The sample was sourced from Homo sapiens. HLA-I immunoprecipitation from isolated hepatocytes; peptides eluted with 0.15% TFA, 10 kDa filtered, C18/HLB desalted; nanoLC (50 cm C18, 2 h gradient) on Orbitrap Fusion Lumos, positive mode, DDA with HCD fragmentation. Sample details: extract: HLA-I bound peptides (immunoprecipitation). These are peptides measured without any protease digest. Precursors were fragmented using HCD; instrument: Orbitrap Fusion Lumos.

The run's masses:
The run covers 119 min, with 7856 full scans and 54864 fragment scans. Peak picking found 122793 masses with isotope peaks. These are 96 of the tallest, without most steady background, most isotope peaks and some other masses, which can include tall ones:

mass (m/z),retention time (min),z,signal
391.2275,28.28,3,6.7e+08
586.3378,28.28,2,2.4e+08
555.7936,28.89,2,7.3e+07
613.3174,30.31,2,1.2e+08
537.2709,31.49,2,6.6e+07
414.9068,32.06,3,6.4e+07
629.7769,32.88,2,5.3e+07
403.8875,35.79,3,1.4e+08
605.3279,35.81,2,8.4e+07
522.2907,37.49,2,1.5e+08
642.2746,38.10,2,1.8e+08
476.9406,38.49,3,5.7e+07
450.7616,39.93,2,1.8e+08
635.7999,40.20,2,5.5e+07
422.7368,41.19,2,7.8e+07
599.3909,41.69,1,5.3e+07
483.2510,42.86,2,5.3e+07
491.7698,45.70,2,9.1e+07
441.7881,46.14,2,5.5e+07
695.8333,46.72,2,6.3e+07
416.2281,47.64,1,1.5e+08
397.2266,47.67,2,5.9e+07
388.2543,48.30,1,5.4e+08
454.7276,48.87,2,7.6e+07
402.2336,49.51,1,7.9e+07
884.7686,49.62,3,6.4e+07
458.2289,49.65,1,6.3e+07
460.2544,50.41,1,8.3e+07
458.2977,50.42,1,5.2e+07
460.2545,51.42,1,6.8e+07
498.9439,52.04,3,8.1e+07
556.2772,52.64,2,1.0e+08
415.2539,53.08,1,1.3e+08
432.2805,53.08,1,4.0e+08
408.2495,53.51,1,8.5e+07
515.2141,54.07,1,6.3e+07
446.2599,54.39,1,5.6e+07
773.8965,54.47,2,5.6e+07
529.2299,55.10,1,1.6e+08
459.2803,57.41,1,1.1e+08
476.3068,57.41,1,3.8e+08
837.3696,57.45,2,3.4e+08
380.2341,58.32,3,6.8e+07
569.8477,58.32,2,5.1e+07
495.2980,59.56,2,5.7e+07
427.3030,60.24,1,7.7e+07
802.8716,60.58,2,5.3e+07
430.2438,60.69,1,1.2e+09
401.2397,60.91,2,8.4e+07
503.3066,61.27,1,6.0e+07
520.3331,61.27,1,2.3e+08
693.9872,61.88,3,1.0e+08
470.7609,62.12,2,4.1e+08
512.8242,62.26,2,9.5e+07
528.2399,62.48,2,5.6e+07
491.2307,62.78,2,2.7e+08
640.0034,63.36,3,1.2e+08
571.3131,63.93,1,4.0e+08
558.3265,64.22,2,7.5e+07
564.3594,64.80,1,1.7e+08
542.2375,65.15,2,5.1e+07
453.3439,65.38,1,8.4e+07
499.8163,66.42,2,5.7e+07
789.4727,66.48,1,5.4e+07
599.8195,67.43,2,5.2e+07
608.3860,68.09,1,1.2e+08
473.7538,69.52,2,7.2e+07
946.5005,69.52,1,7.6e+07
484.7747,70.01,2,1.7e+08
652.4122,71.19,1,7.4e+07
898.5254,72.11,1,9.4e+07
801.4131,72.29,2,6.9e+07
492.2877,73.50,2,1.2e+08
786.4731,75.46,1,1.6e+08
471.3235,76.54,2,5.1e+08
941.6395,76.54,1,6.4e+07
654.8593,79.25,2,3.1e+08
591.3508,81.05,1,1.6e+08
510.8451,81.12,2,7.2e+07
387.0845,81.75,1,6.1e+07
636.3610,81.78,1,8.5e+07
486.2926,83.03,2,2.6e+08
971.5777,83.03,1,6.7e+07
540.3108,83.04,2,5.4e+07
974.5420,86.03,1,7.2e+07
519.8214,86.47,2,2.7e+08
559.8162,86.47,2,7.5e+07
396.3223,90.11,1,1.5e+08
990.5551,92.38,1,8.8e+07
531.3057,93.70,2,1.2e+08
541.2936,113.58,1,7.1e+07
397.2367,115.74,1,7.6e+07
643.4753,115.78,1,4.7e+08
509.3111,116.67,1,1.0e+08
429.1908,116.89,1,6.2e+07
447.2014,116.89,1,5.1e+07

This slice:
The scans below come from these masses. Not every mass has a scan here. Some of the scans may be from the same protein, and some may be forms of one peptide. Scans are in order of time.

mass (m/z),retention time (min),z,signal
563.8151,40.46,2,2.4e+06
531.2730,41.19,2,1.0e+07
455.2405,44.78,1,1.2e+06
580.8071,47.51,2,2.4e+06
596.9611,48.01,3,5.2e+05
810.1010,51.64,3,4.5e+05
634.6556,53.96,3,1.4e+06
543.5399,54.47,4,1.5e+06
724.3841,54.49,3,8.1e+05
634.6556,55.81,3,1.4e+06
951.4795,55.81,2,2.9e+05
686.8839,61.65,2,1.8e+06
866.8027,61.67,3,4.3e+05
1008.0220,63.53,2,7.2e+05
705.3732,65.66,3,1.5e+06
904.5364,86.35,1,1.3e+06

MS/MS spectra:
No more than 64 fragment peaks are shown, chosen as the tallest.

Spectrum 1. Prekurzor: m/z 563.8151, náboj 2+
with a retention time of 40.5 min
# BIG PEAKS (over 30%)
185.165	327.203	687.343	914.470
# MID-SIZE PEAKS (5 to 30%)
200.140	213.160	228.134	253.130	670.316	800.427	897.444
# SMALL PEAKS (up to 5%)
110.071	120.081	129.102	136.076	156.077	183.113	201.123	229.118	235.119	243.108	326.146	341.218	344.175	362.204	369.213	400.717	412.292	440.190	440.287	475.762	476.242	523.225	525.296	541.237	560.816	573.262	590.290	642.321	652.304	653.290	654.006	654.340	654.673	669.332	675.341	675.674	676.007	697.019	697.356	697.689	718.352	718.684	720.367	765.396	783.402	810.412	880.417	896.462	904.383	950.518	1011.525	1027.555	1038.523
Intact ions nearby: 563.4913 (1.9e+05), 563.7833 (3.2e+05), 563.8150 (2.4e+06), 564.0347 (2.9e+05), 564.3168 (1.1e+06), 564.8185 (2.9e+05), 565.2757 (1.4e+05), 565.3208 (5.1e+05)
Rank 1: VINLPNNNTK
Estimated probability: 0.99
Peaks accounted for:
y1-H2O 129.102
a2 185.165
internal IN-CO 200.140
b2 213.160
internal IN 228.134
internal PNN 326.146
b3 327.203
internal INL 341.218
y6 2+ 344.175
y3 362.204
y7 2+ 400.717
a4 412.292
internal PNNN 440.190
b4 440.287
y4 476.242
internal PNNNT 541.237
y5-NH3 573.262
y5 590.290
y6-H2O 669.332
y6-NH3 670.316
y6 687.343
y7-NH3 783.402
y7 800.427
y8-H2O 896.462
y8-NH3 897.444
y8 914.470
y9 1027.555

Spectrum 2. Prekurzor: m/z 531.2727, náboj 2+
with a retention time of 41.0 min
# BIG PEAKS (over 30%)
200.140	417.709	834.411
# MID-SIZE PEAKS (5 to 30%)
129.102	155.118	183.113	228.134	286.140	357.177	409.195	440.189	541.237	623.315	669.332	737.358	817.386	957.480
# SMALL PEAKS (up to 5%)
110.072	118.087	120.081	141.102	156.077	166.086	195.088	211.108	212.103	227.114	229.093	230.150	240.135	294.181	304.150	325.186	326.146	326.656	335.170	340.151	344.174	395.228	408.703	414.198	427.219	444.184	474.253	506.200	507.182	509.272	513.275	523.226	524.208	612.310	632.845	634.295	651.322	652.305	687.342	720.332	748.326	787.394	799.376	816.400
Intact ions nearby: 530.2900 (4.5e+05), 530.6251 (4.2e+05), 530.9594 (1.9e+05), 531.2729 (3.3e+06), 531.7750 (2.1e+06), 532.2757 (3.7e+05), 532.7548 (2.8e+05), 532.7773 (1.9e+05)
Rank 1: NLPNNNTKF
Estimated probability: 0.99
Peaks accounted for:
imm. F 120.081
y1 166.086
a2 200.140
b2-NH3 211.108
internal PN 212.103
b2 228.134
internal NN 229.093
internal TK 230.150
y2 294.181
b3 325.186
internal PNN 326.146
y3 395.228
y7-H2O 2+ 408.703
y7-NH3 2+ 409.195
y7 2+ 417.709
internal PNNN 440.189
internal NNNT 444.184
y8 2+ 474.253
y4 509.272
internal PNNNT 541.237
y5 623.315
internal PNNNTK 669.332
y6-NH3 720.332
y6 737.358
y7-H2O 816.400
y7-NH3 817.386
y7 834.411

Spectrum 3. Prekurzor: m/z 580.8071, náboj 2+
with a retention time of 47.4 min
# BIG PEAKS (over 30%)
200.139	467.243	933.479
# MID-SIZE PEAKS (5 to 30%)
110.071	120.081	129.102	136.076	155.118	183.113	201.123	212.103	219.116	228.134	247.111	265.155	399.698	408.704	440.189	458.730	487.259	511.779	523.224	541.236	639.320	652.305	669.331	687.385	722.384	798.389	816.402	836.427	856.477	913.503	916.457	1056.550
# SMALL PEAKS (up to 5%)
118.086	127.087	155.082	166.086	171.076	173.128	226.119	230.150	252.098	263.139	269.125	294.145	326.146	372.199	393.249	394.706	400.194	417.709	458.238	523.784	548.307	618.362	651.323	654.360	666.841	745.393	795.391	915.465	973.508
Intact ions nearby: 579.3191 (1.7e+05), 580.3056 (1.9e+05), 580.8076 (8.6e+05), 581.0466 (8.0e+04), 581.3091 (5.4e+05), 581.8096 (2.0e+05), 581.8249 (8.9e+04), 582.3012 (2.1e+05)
Compared with scan 2, the neutral mass is about 99.07 Da heavier. The peaks in common include scan 2's b2. Moved by the same mass: that scan's y1 to 265.155 (y2 here), y2 to 393.249 (y3 here), y5 to 722.384 (y6 here), y6 to 836.427 (y7 here), y7 to 933.479 (y8 here).
Rank 1: NLPNNNTKFV
Estimated probability: 0.99
Peaks accounted for:
y1 118.086
imm. F 120.081
a2 200.139
internal PN 212.103
b2 228.134
internal TK 230.150
y2 265.155
internal PNN 326.146
y3 393.249
internal PNNN 440.189
y8-H2O 2+ 458.238
y8-NH3 2+ 458.730
y8 2+ 467.243
y9 2+ 523.784
internal PNNNT 541.236
internal PNNNTK 669.331
y6 722.384
y7 836.427
y8-H2O 915.465
y8-NH3 916.457
y8 933.479

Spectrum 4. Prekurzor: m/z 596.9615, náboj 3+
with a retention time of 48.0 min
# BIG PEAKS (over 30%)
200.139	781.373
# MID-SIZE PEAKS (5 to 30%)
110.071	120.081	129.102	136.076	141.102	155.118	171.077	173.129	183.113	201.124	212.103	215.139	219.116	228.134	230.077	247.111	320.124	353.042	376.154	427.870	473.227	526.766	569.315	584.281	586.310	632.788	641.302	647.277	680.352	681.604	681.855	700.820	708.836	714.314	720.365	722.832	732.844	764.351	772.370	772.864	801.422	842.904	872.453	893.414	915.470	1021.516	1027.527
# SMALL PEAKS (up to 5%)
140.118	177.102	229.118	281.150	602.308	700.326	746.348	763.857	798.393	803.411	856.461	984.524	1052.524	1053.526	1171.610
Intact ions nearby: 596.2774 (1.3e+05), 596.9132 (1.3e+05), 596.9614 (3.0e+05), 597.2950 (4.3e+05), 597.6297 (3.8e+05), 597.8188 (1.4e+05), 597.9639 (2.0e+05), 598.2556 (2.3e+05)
Against scan 3, the neutral mass is about 628.26 Da heavier. Recurring here: that scan's b2. Shifted by that mass, divided by the ion's charge: that scan's y1 to 746.348 (y6 here), y2 to 893.414 (y7 here), y3 to 1021.516 (y8 here), y8 2+ to 781.373 (y13 2+ here).
Rank 1: NLPNNNTKFVHDNYV
Estimated probability: 0.99
Peaks accounted for:
imm. H 110.071
imm. F 120.081
imm. Y 136.076
a2 200.139
b2 228.134
y2 281.150
y5 647.277
y12 2+ 732.844
y6 746.348
y13-H2O 2+ 772.370
y13-NH3 2+ 772.864
y13 2+ 781.373
y7 893.414
y8 1021.516

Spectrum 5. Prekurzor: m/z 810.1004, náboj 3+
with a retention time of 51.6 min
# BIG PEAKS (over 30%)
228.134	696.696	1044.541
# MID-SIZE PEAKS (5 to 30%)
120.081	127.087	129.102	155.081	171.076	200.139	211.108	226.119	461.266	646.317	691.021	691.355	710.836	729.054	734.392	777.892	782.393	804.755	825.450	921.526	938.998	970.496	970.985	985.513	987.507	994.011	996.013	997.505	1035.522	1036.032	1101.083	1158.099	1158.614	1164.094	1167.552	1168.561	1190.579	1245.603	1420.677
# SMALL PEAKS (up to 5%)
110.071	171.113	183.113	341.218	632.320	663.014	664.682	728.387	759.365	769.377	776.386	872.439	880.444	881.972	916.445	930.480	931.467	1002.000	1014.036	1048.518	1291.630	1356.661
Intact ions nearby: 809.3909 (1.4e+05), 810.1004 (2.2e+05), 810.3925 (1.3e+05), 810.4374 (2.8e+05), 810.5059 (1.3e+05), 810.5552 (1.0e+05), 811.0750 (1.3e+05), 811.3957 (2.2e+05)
Rank 1: INLPNNNTKFVHDNYVIRRT
Estimated probability: 0.90
Peaks accounted for:
imm. H 110.071
imm. F 120.081
a2 200.139
b2-NH3 211.108
b2 228.134
b3 341.218
y7 2+ 461.266
y17 3+ 696.696
y18 3+ 734.392
y14 2+ 881.972
y7 921.526
y15-NH3 2+ 930.480
y15 2+ 938.998
y16-NH3 2+ 987.507
y16 2+ 996.013
y17-NH3 2+ 1036.032
y17 2+ 1044.541
y18 2+ 1101.083
y19 2+ 1158.099

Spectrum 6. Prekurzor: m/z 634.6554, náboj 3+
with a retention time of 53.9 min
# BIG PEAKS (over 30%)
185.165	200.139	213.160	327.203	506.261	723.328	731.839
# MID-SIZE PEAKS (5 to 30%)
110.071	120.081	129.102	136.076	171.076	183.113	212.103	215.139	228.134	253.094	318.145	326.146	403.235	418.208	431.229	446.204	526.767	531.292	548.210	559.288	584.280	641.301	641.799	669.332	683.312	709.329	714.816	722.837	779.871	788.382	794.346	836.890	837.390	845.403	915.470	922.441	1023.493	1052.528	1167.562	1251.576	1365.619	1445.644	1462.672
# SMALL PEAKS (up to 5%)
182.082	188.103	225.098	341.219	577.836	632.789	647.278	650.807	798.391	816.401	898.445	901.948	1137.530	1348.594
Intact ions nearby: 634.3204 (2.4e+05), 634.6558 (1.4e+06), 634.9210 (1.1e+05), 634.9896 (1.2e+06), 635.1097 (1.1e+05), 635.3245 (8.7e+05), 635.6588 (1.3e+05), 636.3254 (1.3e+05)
Compared with scan 1, this peptide measures about 775.33 Da heavier. Shared peaks include that scan's b2 and b3. Moved by the same mass, divided by the ion's charge: that scan's y3 to 1137.530 (y9 here), y4 to 1251.576 (y10 here), y5 to 1365.619 (y11 here), y6 to 1462.672 (y12 here), y6 2+ to 731.839 (y12 2+ here).
Rank 1: VINLPNNNTKFVHDNY
Estimated probability: 0.99
Peaks accounted for:
imm. H 110.071
imm. F 120.081
imm. Y 136.076
y1 182.082
a2 185.165
internal IN-CO 200.139
internal PN 212.103
b2 213.160
internal HD-CO 225.098
internal IN 228.134
internal HD 253.094
internal PNN 326.146
b3 327.203
internal INL 341.219
y4 548.210
y5 647.278
internal PNNNTK 669.332
y11 2+ 683.312
y12-H2O 2+ 722.837
y12-NH3 2+ 723.328
y12 2+ 731.839
y13-NH3 2+ 779.871
y13 2+ 788.382
y6 794.346
y14-NH3 2+ 836.890
y14-NH3 2+ iso1 837.390
y14 2+ 845.403
y15 2+ 901.948
y7 922.441
y8 1023.493
y9 1137.530
y10 1251.576
y11-NH3 1348.594
y11 1365.619
y12-NH3 1445.644
y12 1462.672

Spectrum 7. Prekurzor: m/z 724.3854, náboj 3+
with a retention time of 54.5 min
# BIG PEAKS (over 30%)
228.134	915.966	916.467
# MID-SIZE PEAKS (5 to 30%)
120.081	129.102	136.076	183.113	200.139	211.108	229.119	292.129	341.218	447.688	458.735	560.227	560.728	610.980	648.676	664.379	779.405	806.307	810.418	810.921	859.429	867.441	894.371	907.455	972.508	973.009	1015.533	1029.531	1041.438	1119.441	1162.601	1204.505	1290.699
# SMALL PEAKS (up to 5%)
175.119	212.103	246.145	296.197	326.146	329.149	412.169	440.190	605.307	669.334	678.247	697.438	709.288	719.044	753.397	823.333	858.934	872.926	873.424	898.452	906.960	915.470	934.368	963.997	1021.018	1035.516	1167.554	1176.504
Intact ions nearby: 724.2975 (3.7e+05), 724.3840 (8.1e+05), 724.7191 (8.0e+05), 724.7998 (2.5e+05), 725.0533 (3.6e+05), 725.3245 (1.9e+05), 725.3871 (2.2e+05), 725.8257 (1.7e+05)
Compared with scan 5, this peptide measures about 257.14 Da lighter. The peaks in common include scan 5's b2 and b3. Moved by the same mass, divided by the ion's charge: that scan's y7 to 664.379 (y5 here), y14 2+ to 753.397 (y12 2+ here), y15 2+ to 810.418 (y13 2+ here), y16 2+ to 867.441 (y14 2+ here), y17 2+ to 915.966 (y15 2+ here).
Rank 1: INLPNNNTKFVHDNYVIR
Estimated probability: 0.99
Peaks accounted for:
imm. F 120.081
imm. Y 136.076
y1 175.119
a2 200.139
b2-NH3 211.108
internal PN 212.103
b2 228.134
internal PNN 326.146
b3 341.218
internal PNNN 440.190
y7 2+ 458.735
y15 3+ 610.980
y16 3+ 648.676
y5 664.379
internal PNNNTK 669.334
y12 2+ 753.397
y6 779.405
y13 2+ 810.418
y13 2+ iso1 810.921
y14-NH3 2+ 858.934
y14 2+ 867.441
y7-H2O 898.452
y15-H2O 2+ 906.960
y15-NH3 2+ 907.455
y15 2+ 915.966
y7 916.467
y16-NH3 2+ 963.997
y16 2+ 972.508
y16 2+ iso1 973.009
y8 1015.533
y17-NH3 2+ 1021.018
y17 2+ 1029.531
y9 1162.601
y10 1290.699

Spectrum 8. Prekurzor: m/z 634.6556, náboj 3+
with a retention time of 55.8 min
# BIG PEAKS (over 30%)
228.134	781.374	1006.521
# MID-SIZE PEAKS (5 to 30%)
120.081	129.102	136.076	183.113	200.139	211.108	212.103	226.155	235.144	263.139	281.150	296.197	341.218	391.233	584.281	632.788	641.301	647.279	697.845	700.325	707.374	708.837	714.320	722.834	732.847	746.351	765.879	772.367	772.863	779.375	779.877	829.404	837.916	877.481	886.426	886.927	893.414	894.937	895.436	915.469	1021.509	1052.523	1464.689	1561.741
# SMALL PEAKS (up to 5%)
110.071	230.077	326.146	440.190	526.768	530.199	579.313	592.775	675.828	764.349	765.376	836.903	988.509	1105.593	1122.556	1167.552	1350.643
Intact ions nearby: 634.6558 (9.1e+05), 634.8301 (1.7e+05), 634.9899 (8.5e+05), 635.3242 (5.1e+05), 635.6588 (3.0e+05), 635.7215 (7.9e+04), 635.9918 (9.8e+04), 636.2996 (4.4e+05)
Against scan 4, this peptide measures about 113.08 Da heavier. Shared peaks include scan 4's y2, y5, y6, y7, y8, y12 2+ and y13 2+. Moved by the same mass: that scan's b2 to 341.218 (b3 here).
Rank 1: INLPNNNTKFVHDNYV
Estimated probability: 0.99
Peaks accounted for:
imm. H 110.071
imm. F 120.081
imm. Y 136.076
a2 200.139
b2-NH3 211.108
internal PN 212.103
b2 228.134
internal DN 230.077
y2-H2O 263.139
y2 281.150
internal PNN 326.146
b3 341.218
internal PNNN 440.190
internal HDNY 530.199
y5 647.279
y11 2+ 675.828
y12 2+ 732.847
y6 746.351
y13-H2O 2+ 772.367
y13-NH3 2+ 772.863
y13 2+ 781.374
y14-NH3 2+ 829.404
y14 2+ 837.916
y15-NH3 2+ 886.426
y15-NH3 2+ iso1 886.927
y7 893.414
y15 2+ 894.937
y15 2+ iso1 895.436
y8 1021.509
y9 1122.556
y11 1350.643
y12 1464.689
y13 1561.741

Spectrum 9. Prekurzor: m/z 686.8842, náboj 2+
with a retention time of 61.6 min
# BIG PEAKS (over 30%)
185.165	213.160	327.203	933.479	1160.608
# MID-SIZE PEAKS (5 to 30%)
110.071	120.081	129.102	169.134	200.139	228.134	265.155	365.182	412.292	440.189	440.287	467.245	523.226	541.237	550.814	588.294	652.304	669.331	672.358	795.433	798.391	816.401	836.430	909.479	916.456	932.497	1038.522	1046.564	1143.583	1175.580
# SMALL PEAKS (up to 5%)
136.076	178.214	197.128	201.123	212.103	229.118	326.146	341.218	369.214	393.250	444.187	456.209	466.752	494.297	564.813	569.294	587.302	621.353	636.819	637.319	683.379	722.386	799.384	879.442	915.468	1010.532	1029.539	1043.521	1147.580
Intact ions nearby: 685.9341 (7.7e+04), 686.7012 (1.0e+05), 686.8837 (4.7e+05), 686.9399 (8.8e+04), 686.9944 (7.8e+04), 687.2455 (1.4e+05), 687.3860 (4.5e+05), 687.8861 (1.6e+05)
Against scan 3, the neutral mass is about 212.15 Da heavier. Recurring here: scan 3's y2, y3, y6, y7, y8 and y8 2+. Shifted by that mass: scan 3's b2 to 440.287 (b4 here).
Rank 1: VINLPNNNTKFV
Estimated probability: 0.99
Peaks accounted for:
imm. F 120.081
a2 185.165
internal IN-CO 200.139
internal PN 212.103
b2 213.160
internal IN 228.134
y2 265.155
internal PNN 326.146
b3 327.203
internal INL 341.218
y3 393.250
a4 412.292
internal PNNN 440.189
b4 440.287
internal NNNT 444.187
y8 2+ 467.245
y4 494.297
internal PNNNT 541.237
internal PNNNTK 669.331
y6 722.386
y7 836.430
y8-H2O 915.468
y8-NH3 916.456
y8 933.479
y9-NH3 1029.539
y9 1046.564
y10-NH3 1143.583
y10 1160.608

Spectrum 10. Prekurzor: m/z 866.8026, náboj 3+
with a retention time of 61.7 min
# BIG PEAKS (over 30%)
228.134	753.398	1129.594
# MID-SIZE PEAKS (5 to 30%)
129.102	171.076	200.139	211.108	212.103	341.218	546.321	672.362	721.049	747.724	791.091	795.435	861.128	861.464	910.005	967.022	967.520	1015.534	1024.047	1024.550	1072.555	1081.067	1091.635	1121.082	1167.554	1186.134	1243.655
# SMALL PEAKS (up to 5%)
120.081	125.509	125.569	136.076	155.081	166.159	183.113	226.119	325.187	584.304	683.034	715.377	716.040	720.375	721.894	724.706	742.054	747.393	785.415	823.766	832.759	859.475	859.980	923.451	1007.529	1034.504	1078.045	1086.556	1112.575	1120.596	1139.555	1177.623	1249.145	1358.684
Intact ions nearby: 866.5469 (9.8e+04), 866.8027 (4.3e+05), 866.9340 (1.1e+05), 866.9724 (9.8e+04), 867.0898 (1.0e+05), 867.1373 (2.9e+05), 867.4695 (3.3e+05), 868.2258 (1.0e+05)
Compared with scan 5, this peptide measures about 170.11 Da heavier. Shared peaks include that scan's b2 and b3. Shifted by that mass, divided by the ion's charge: that scan's y7 to 1091.635 (y9 here), y7 2+ to 546.321 (y9 2+ here), y14 2+ to 967.022 (y16 2+ here), y15 2+ to 1024.047 (y17 2+ here), y16 2+ to 1081.067 (y18 2+ here).
Rank 1: INLPNNNTKFVHDNYVIRRTAV
Estimated probability: 0.99
Peaks accounted for:
imm. F 120.081
imm. Y 136.076
a2 200.139
b2-NH3 211.108
internal PN 212.103
b2 228.134
internal NLP 325.187
b3 341.218
y9 2+ 546.321
y11 2+ 672.362
y12 2+ 721.894
y19 3+ 753.398
y20 3+ 791.091
y13 2+ 795.435
y14 2+ 859.475
y14 2+ iso1 859.980
p-NH3 3+ 861.128
p-NH3 3+ iso1 861.464
y15 2+ 910.005
y16 2+ 967.022
y16 2+ iso1 967.520
y17-NH3 2+ 1015.534
y17 2+ 1024.047
y17 2+ iso1 1024.550
y18-NH3 2+ 1072.555
y18 2+ 1081.067
y9 1091.635
y19-H2O 2+ 1120.596
y19-NH3 2+ 1121.082
y19 2+ 1129.594
y20-NH3 2+ 1177.623
y20 2+ 1186.134

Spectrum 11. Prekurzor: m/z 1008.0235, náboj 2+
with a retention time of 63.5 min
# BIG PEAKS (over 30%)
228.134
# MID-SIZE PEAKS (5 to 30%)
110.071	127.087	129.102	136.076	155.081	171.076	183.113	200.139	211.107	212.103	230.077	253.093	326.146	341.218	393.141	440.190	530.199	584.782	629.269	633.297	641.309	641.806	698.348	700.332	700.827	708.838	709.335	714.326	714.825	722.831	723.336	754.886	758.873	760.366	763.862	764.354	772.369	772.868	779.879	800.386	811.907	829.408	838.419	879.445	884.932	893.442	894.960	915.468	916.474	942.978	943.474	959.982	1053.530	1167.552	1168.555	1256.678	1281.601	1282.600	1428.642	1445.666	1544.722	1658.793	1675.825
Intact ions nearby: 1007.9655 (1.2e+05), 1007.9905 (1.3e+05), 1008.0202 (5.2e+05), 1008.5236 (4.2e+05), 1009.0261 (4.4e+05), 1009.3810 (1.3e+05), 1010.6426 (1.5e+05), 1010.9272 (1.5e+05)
Against scan 8, this peptide measures about 113.09 Da heavier. The peaks in common include that scan's b2 and b3. Moved by the same mass: scan 8's y5 to 760.366 (y6 here).
Rank 1: INLPNNNTKFVHDNYVI
Estimated probability: 0.60
Peaks accounted for:
imm. H 110.071
imm. Y 136.076
a2 200.139
b2-NH3 211.107
b2 228.134
internal PNN 326.146
b3 341.218
internal DNY 393.141
internal PNNN 440.190
internal HDNY 530.199
y6 760.366
y14-NH3 2+ 829.408
y16-NH3 2+ 942.978
y16-NH3 2+ iso1 943.474

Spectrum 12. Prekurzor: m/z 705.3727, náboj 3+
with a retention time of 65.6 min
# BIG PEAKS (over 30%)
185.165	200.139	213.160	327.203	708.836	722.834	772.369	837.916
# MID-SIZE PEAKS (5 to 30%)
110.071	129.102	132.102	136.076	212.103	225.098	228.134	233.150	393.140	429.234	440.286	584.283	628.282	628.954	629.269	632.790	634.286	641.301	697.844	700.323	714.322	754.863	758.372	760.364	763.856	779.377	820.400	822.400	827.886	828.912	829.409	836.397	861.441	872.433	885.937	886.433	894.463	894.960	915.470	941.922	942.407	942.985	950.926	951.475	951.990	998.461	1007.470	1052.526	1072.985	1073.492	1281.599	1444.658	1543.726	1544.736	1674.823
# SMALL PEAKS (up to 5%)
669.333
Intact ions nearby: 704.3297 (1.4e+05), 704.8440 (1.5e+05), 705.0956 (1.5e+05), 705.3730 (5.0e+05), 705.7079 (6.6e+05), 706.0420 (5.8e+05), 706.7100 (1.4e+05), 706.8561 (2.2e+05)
Compared with scan 6, the neutral mass is about 212.15 Da heavier. Recurring here: that scan's b2 and b3. Moved by the same mass, divided by the ion's charge: that scan's y4 to 760.364 (y6 here), y12 to 1674.823 (y14 here), y12 2+ to 837.916 (y14 2+ here), y13 2+ to 894.463 (y15 2+ here), y14 2+ to 951.475 (y16 2+ here).
Rank 1: VINLPNNNTKFVHDNYVI
Estimated probability: 0.90
Peaks accounted for:
imm. H 110.071
y1 132.102
imm. Y 136.076
a2 185.165
b2 213.160
b3 327.203
internal DNY 393.140
b4 440.286
internal PNNNTK 669.333
y6 760.364
y14-H2O 2+ 828.912
y14-NH3 2+ 829.409
y14 2+ 837.916
y15-NH3 2+ 885.937
y15-NH3 2+ iso1 886.433
y15 2+ 894.463
y15 2+ iso1 894.960
y16 2+ 951.475
y14 1674.823

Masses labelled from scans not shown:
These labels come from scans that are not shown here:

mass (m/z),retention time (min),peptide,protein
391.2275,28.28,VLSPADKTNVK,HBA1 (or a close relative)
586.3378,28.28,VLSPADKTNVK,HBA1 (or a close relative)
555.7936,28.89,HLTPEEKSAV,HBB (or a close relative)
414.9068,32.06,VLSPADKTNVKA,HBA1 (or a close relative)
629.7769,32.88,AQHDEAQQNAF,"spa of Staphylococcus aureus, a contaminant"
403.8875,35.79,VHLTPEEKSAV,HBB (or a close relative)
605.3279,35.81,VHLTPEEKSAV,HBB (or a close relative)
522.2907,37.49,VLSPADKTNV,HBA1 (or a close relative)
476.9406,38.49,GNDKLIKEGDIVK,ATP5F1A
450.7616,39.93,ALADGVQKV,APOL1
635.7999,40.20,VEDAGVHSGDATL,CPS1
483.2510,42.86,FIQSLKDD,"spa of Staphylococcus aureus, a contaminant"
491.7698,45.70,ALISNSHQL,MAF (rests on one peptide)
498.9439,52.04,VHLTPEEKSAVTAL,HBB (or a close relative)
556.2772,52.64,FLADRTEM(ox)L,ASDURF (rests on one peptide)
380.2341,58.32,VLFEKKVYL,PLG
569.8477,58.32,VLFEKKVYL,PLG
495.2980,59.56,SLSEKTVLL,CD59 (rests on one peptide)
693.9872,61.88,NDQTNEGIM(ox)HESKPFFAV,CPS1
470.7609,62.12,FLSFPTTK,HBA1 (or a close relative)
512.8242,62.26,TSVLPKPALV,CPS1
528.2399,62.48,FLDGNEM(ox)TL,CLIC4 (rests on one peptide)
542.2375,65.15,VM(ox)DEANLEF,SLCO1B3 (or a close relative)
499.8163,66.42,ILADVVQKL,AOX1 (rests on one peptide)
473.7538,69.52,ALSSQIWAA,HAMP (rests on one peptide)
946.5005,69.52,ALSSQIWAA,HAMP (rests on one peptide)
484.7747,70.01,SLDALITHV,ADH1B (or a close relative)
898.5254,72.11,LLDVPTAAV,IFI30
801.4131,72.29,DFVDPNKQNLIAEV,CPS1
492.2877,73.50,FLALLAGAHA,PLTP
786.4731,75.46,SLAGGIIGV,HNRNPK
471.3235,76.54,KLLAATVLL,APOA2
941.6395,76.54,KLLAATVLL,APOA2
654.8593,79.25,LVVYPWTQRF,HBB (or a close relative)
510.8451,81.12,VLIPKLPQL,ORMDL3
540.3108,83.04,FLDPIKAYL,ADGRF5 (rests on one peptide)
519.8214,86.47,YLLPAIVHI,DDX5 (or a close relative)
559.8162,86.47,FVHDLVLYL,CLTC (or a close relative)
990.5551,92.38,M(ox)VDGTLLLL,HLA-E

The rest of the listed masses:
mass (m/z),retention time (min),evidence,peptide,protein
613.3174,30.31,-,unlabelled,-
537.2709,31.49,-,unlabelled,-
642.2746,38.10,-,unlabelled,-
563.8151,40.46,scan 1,VINLPNNNTK,CPS1
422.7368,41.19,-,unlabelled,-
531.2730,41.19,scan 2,NLPNNNTKF,CPS1
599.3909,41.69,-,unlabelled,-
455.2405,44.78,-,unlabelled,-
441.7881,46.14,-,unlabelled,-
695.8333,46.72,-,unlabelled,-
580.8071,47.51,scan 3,NLPNNNTKFV,CPS1
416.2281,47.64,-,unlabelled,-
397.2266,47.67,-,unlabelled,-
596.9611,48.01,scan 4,NLPNNNTKFVHDNYV,CPS1
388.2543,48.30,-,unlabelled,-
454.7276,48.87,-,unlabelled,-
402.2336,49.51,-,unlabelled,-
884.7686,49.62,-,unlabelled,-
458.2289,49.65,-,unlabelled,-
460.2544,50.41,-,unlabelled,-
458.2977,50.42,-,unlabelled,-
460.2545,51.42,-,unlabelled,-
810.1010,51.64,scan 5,INLPNNNTKFVHDNYVIRRT,CPS1
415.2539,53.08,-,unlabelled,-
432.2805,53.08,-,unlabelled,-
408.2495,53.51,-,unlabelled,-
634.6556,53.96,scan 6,VINLPNNNTKFVHDNY,CPS1
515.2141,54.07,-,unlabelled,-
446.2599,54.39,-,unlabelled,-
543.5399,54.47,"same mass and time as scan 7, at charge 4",INLPNNNTKFVHDNYVIR,CPS1
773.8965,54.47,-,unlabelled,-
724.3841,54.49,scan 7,INLPNNNTKFVHDNYVIR,CPS1
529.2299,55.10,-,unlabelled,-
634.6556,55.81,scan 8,INLPNNNTKFVHDNYV,CPS1
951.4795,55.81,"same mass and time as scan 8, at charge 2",INLPNNNTKFVHDNYV,CPS1
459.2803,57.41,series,"probably a PEG-type polymer or detergent, one of a series 44.026 Da apart in neutral mass",-
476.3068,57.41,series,"probably a PEG-type polymer or detergent, one of a series 44.026 Da apart in neutral mass",-
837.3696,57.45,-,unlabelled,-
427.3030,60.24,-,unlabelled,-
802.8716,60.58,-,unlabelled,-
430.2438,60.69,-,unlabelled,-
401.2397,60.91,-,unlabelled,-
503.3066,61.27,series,"probably a PEG-type polymer or detergent, one of a series 44.026 Da apart in neutral mass",-
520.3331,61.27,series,"probably a PEG-type polymer or detergent, one of a series 44.026 Da apart in neutral mass",-
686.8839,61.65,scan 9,VINLPNNNTKFV,CPS1
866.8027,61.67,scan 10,INLPNNNTKFVHDNYVIRRTAV,CPS1
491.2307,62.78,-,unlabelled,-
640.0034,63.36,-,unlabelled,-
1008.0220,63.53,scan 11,INLPNNNTKFVHDNYVI (uncertain),"CPS1, if the peptide is right"
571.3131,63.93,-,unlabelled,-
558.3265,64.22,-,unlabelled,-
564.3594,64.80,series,"probably a PEG-type polymer or detergent, one of a series 44.026 Da apart in neutral mass",-
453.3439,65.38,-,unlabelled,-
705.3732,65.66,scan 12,VINLPNNNTKFVHDNYVI,CPS1
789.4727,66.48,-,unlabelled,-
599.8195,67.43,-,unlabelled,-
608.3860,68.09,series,"probably a PEG-type polymer or detergent, one of a series 44.026 Da apart in neutral mass",-
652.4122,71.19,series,"probably a PEG-type polymer or detergent, one of a series 44.026 Da apart in neutral mass",-
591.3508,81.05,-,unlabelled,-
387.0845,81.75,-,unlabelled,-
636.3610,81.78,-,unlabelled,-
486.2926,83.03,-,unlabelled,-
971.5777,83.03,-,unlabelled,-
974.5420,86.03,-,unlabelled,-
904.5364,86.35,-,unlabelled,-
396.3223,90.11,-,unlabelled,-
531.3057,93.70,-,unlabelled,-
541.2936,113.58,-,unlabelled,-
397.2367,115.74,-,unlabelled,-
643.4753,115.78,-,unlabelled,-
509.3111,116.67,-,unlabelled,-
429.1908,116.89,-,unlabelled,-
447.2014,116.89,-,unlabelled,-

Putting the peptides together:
- Scans 1, 2, 3, 4, 5, 6, 7, 8, 9, 10 and 12: 11 peptides of Carbamoyl-phosphate synthase [ammonia], mitochondrial (CPS1, P31327). These scans cover residues 1435-1457 of its 1500 residues. Scan 11 may belong here too.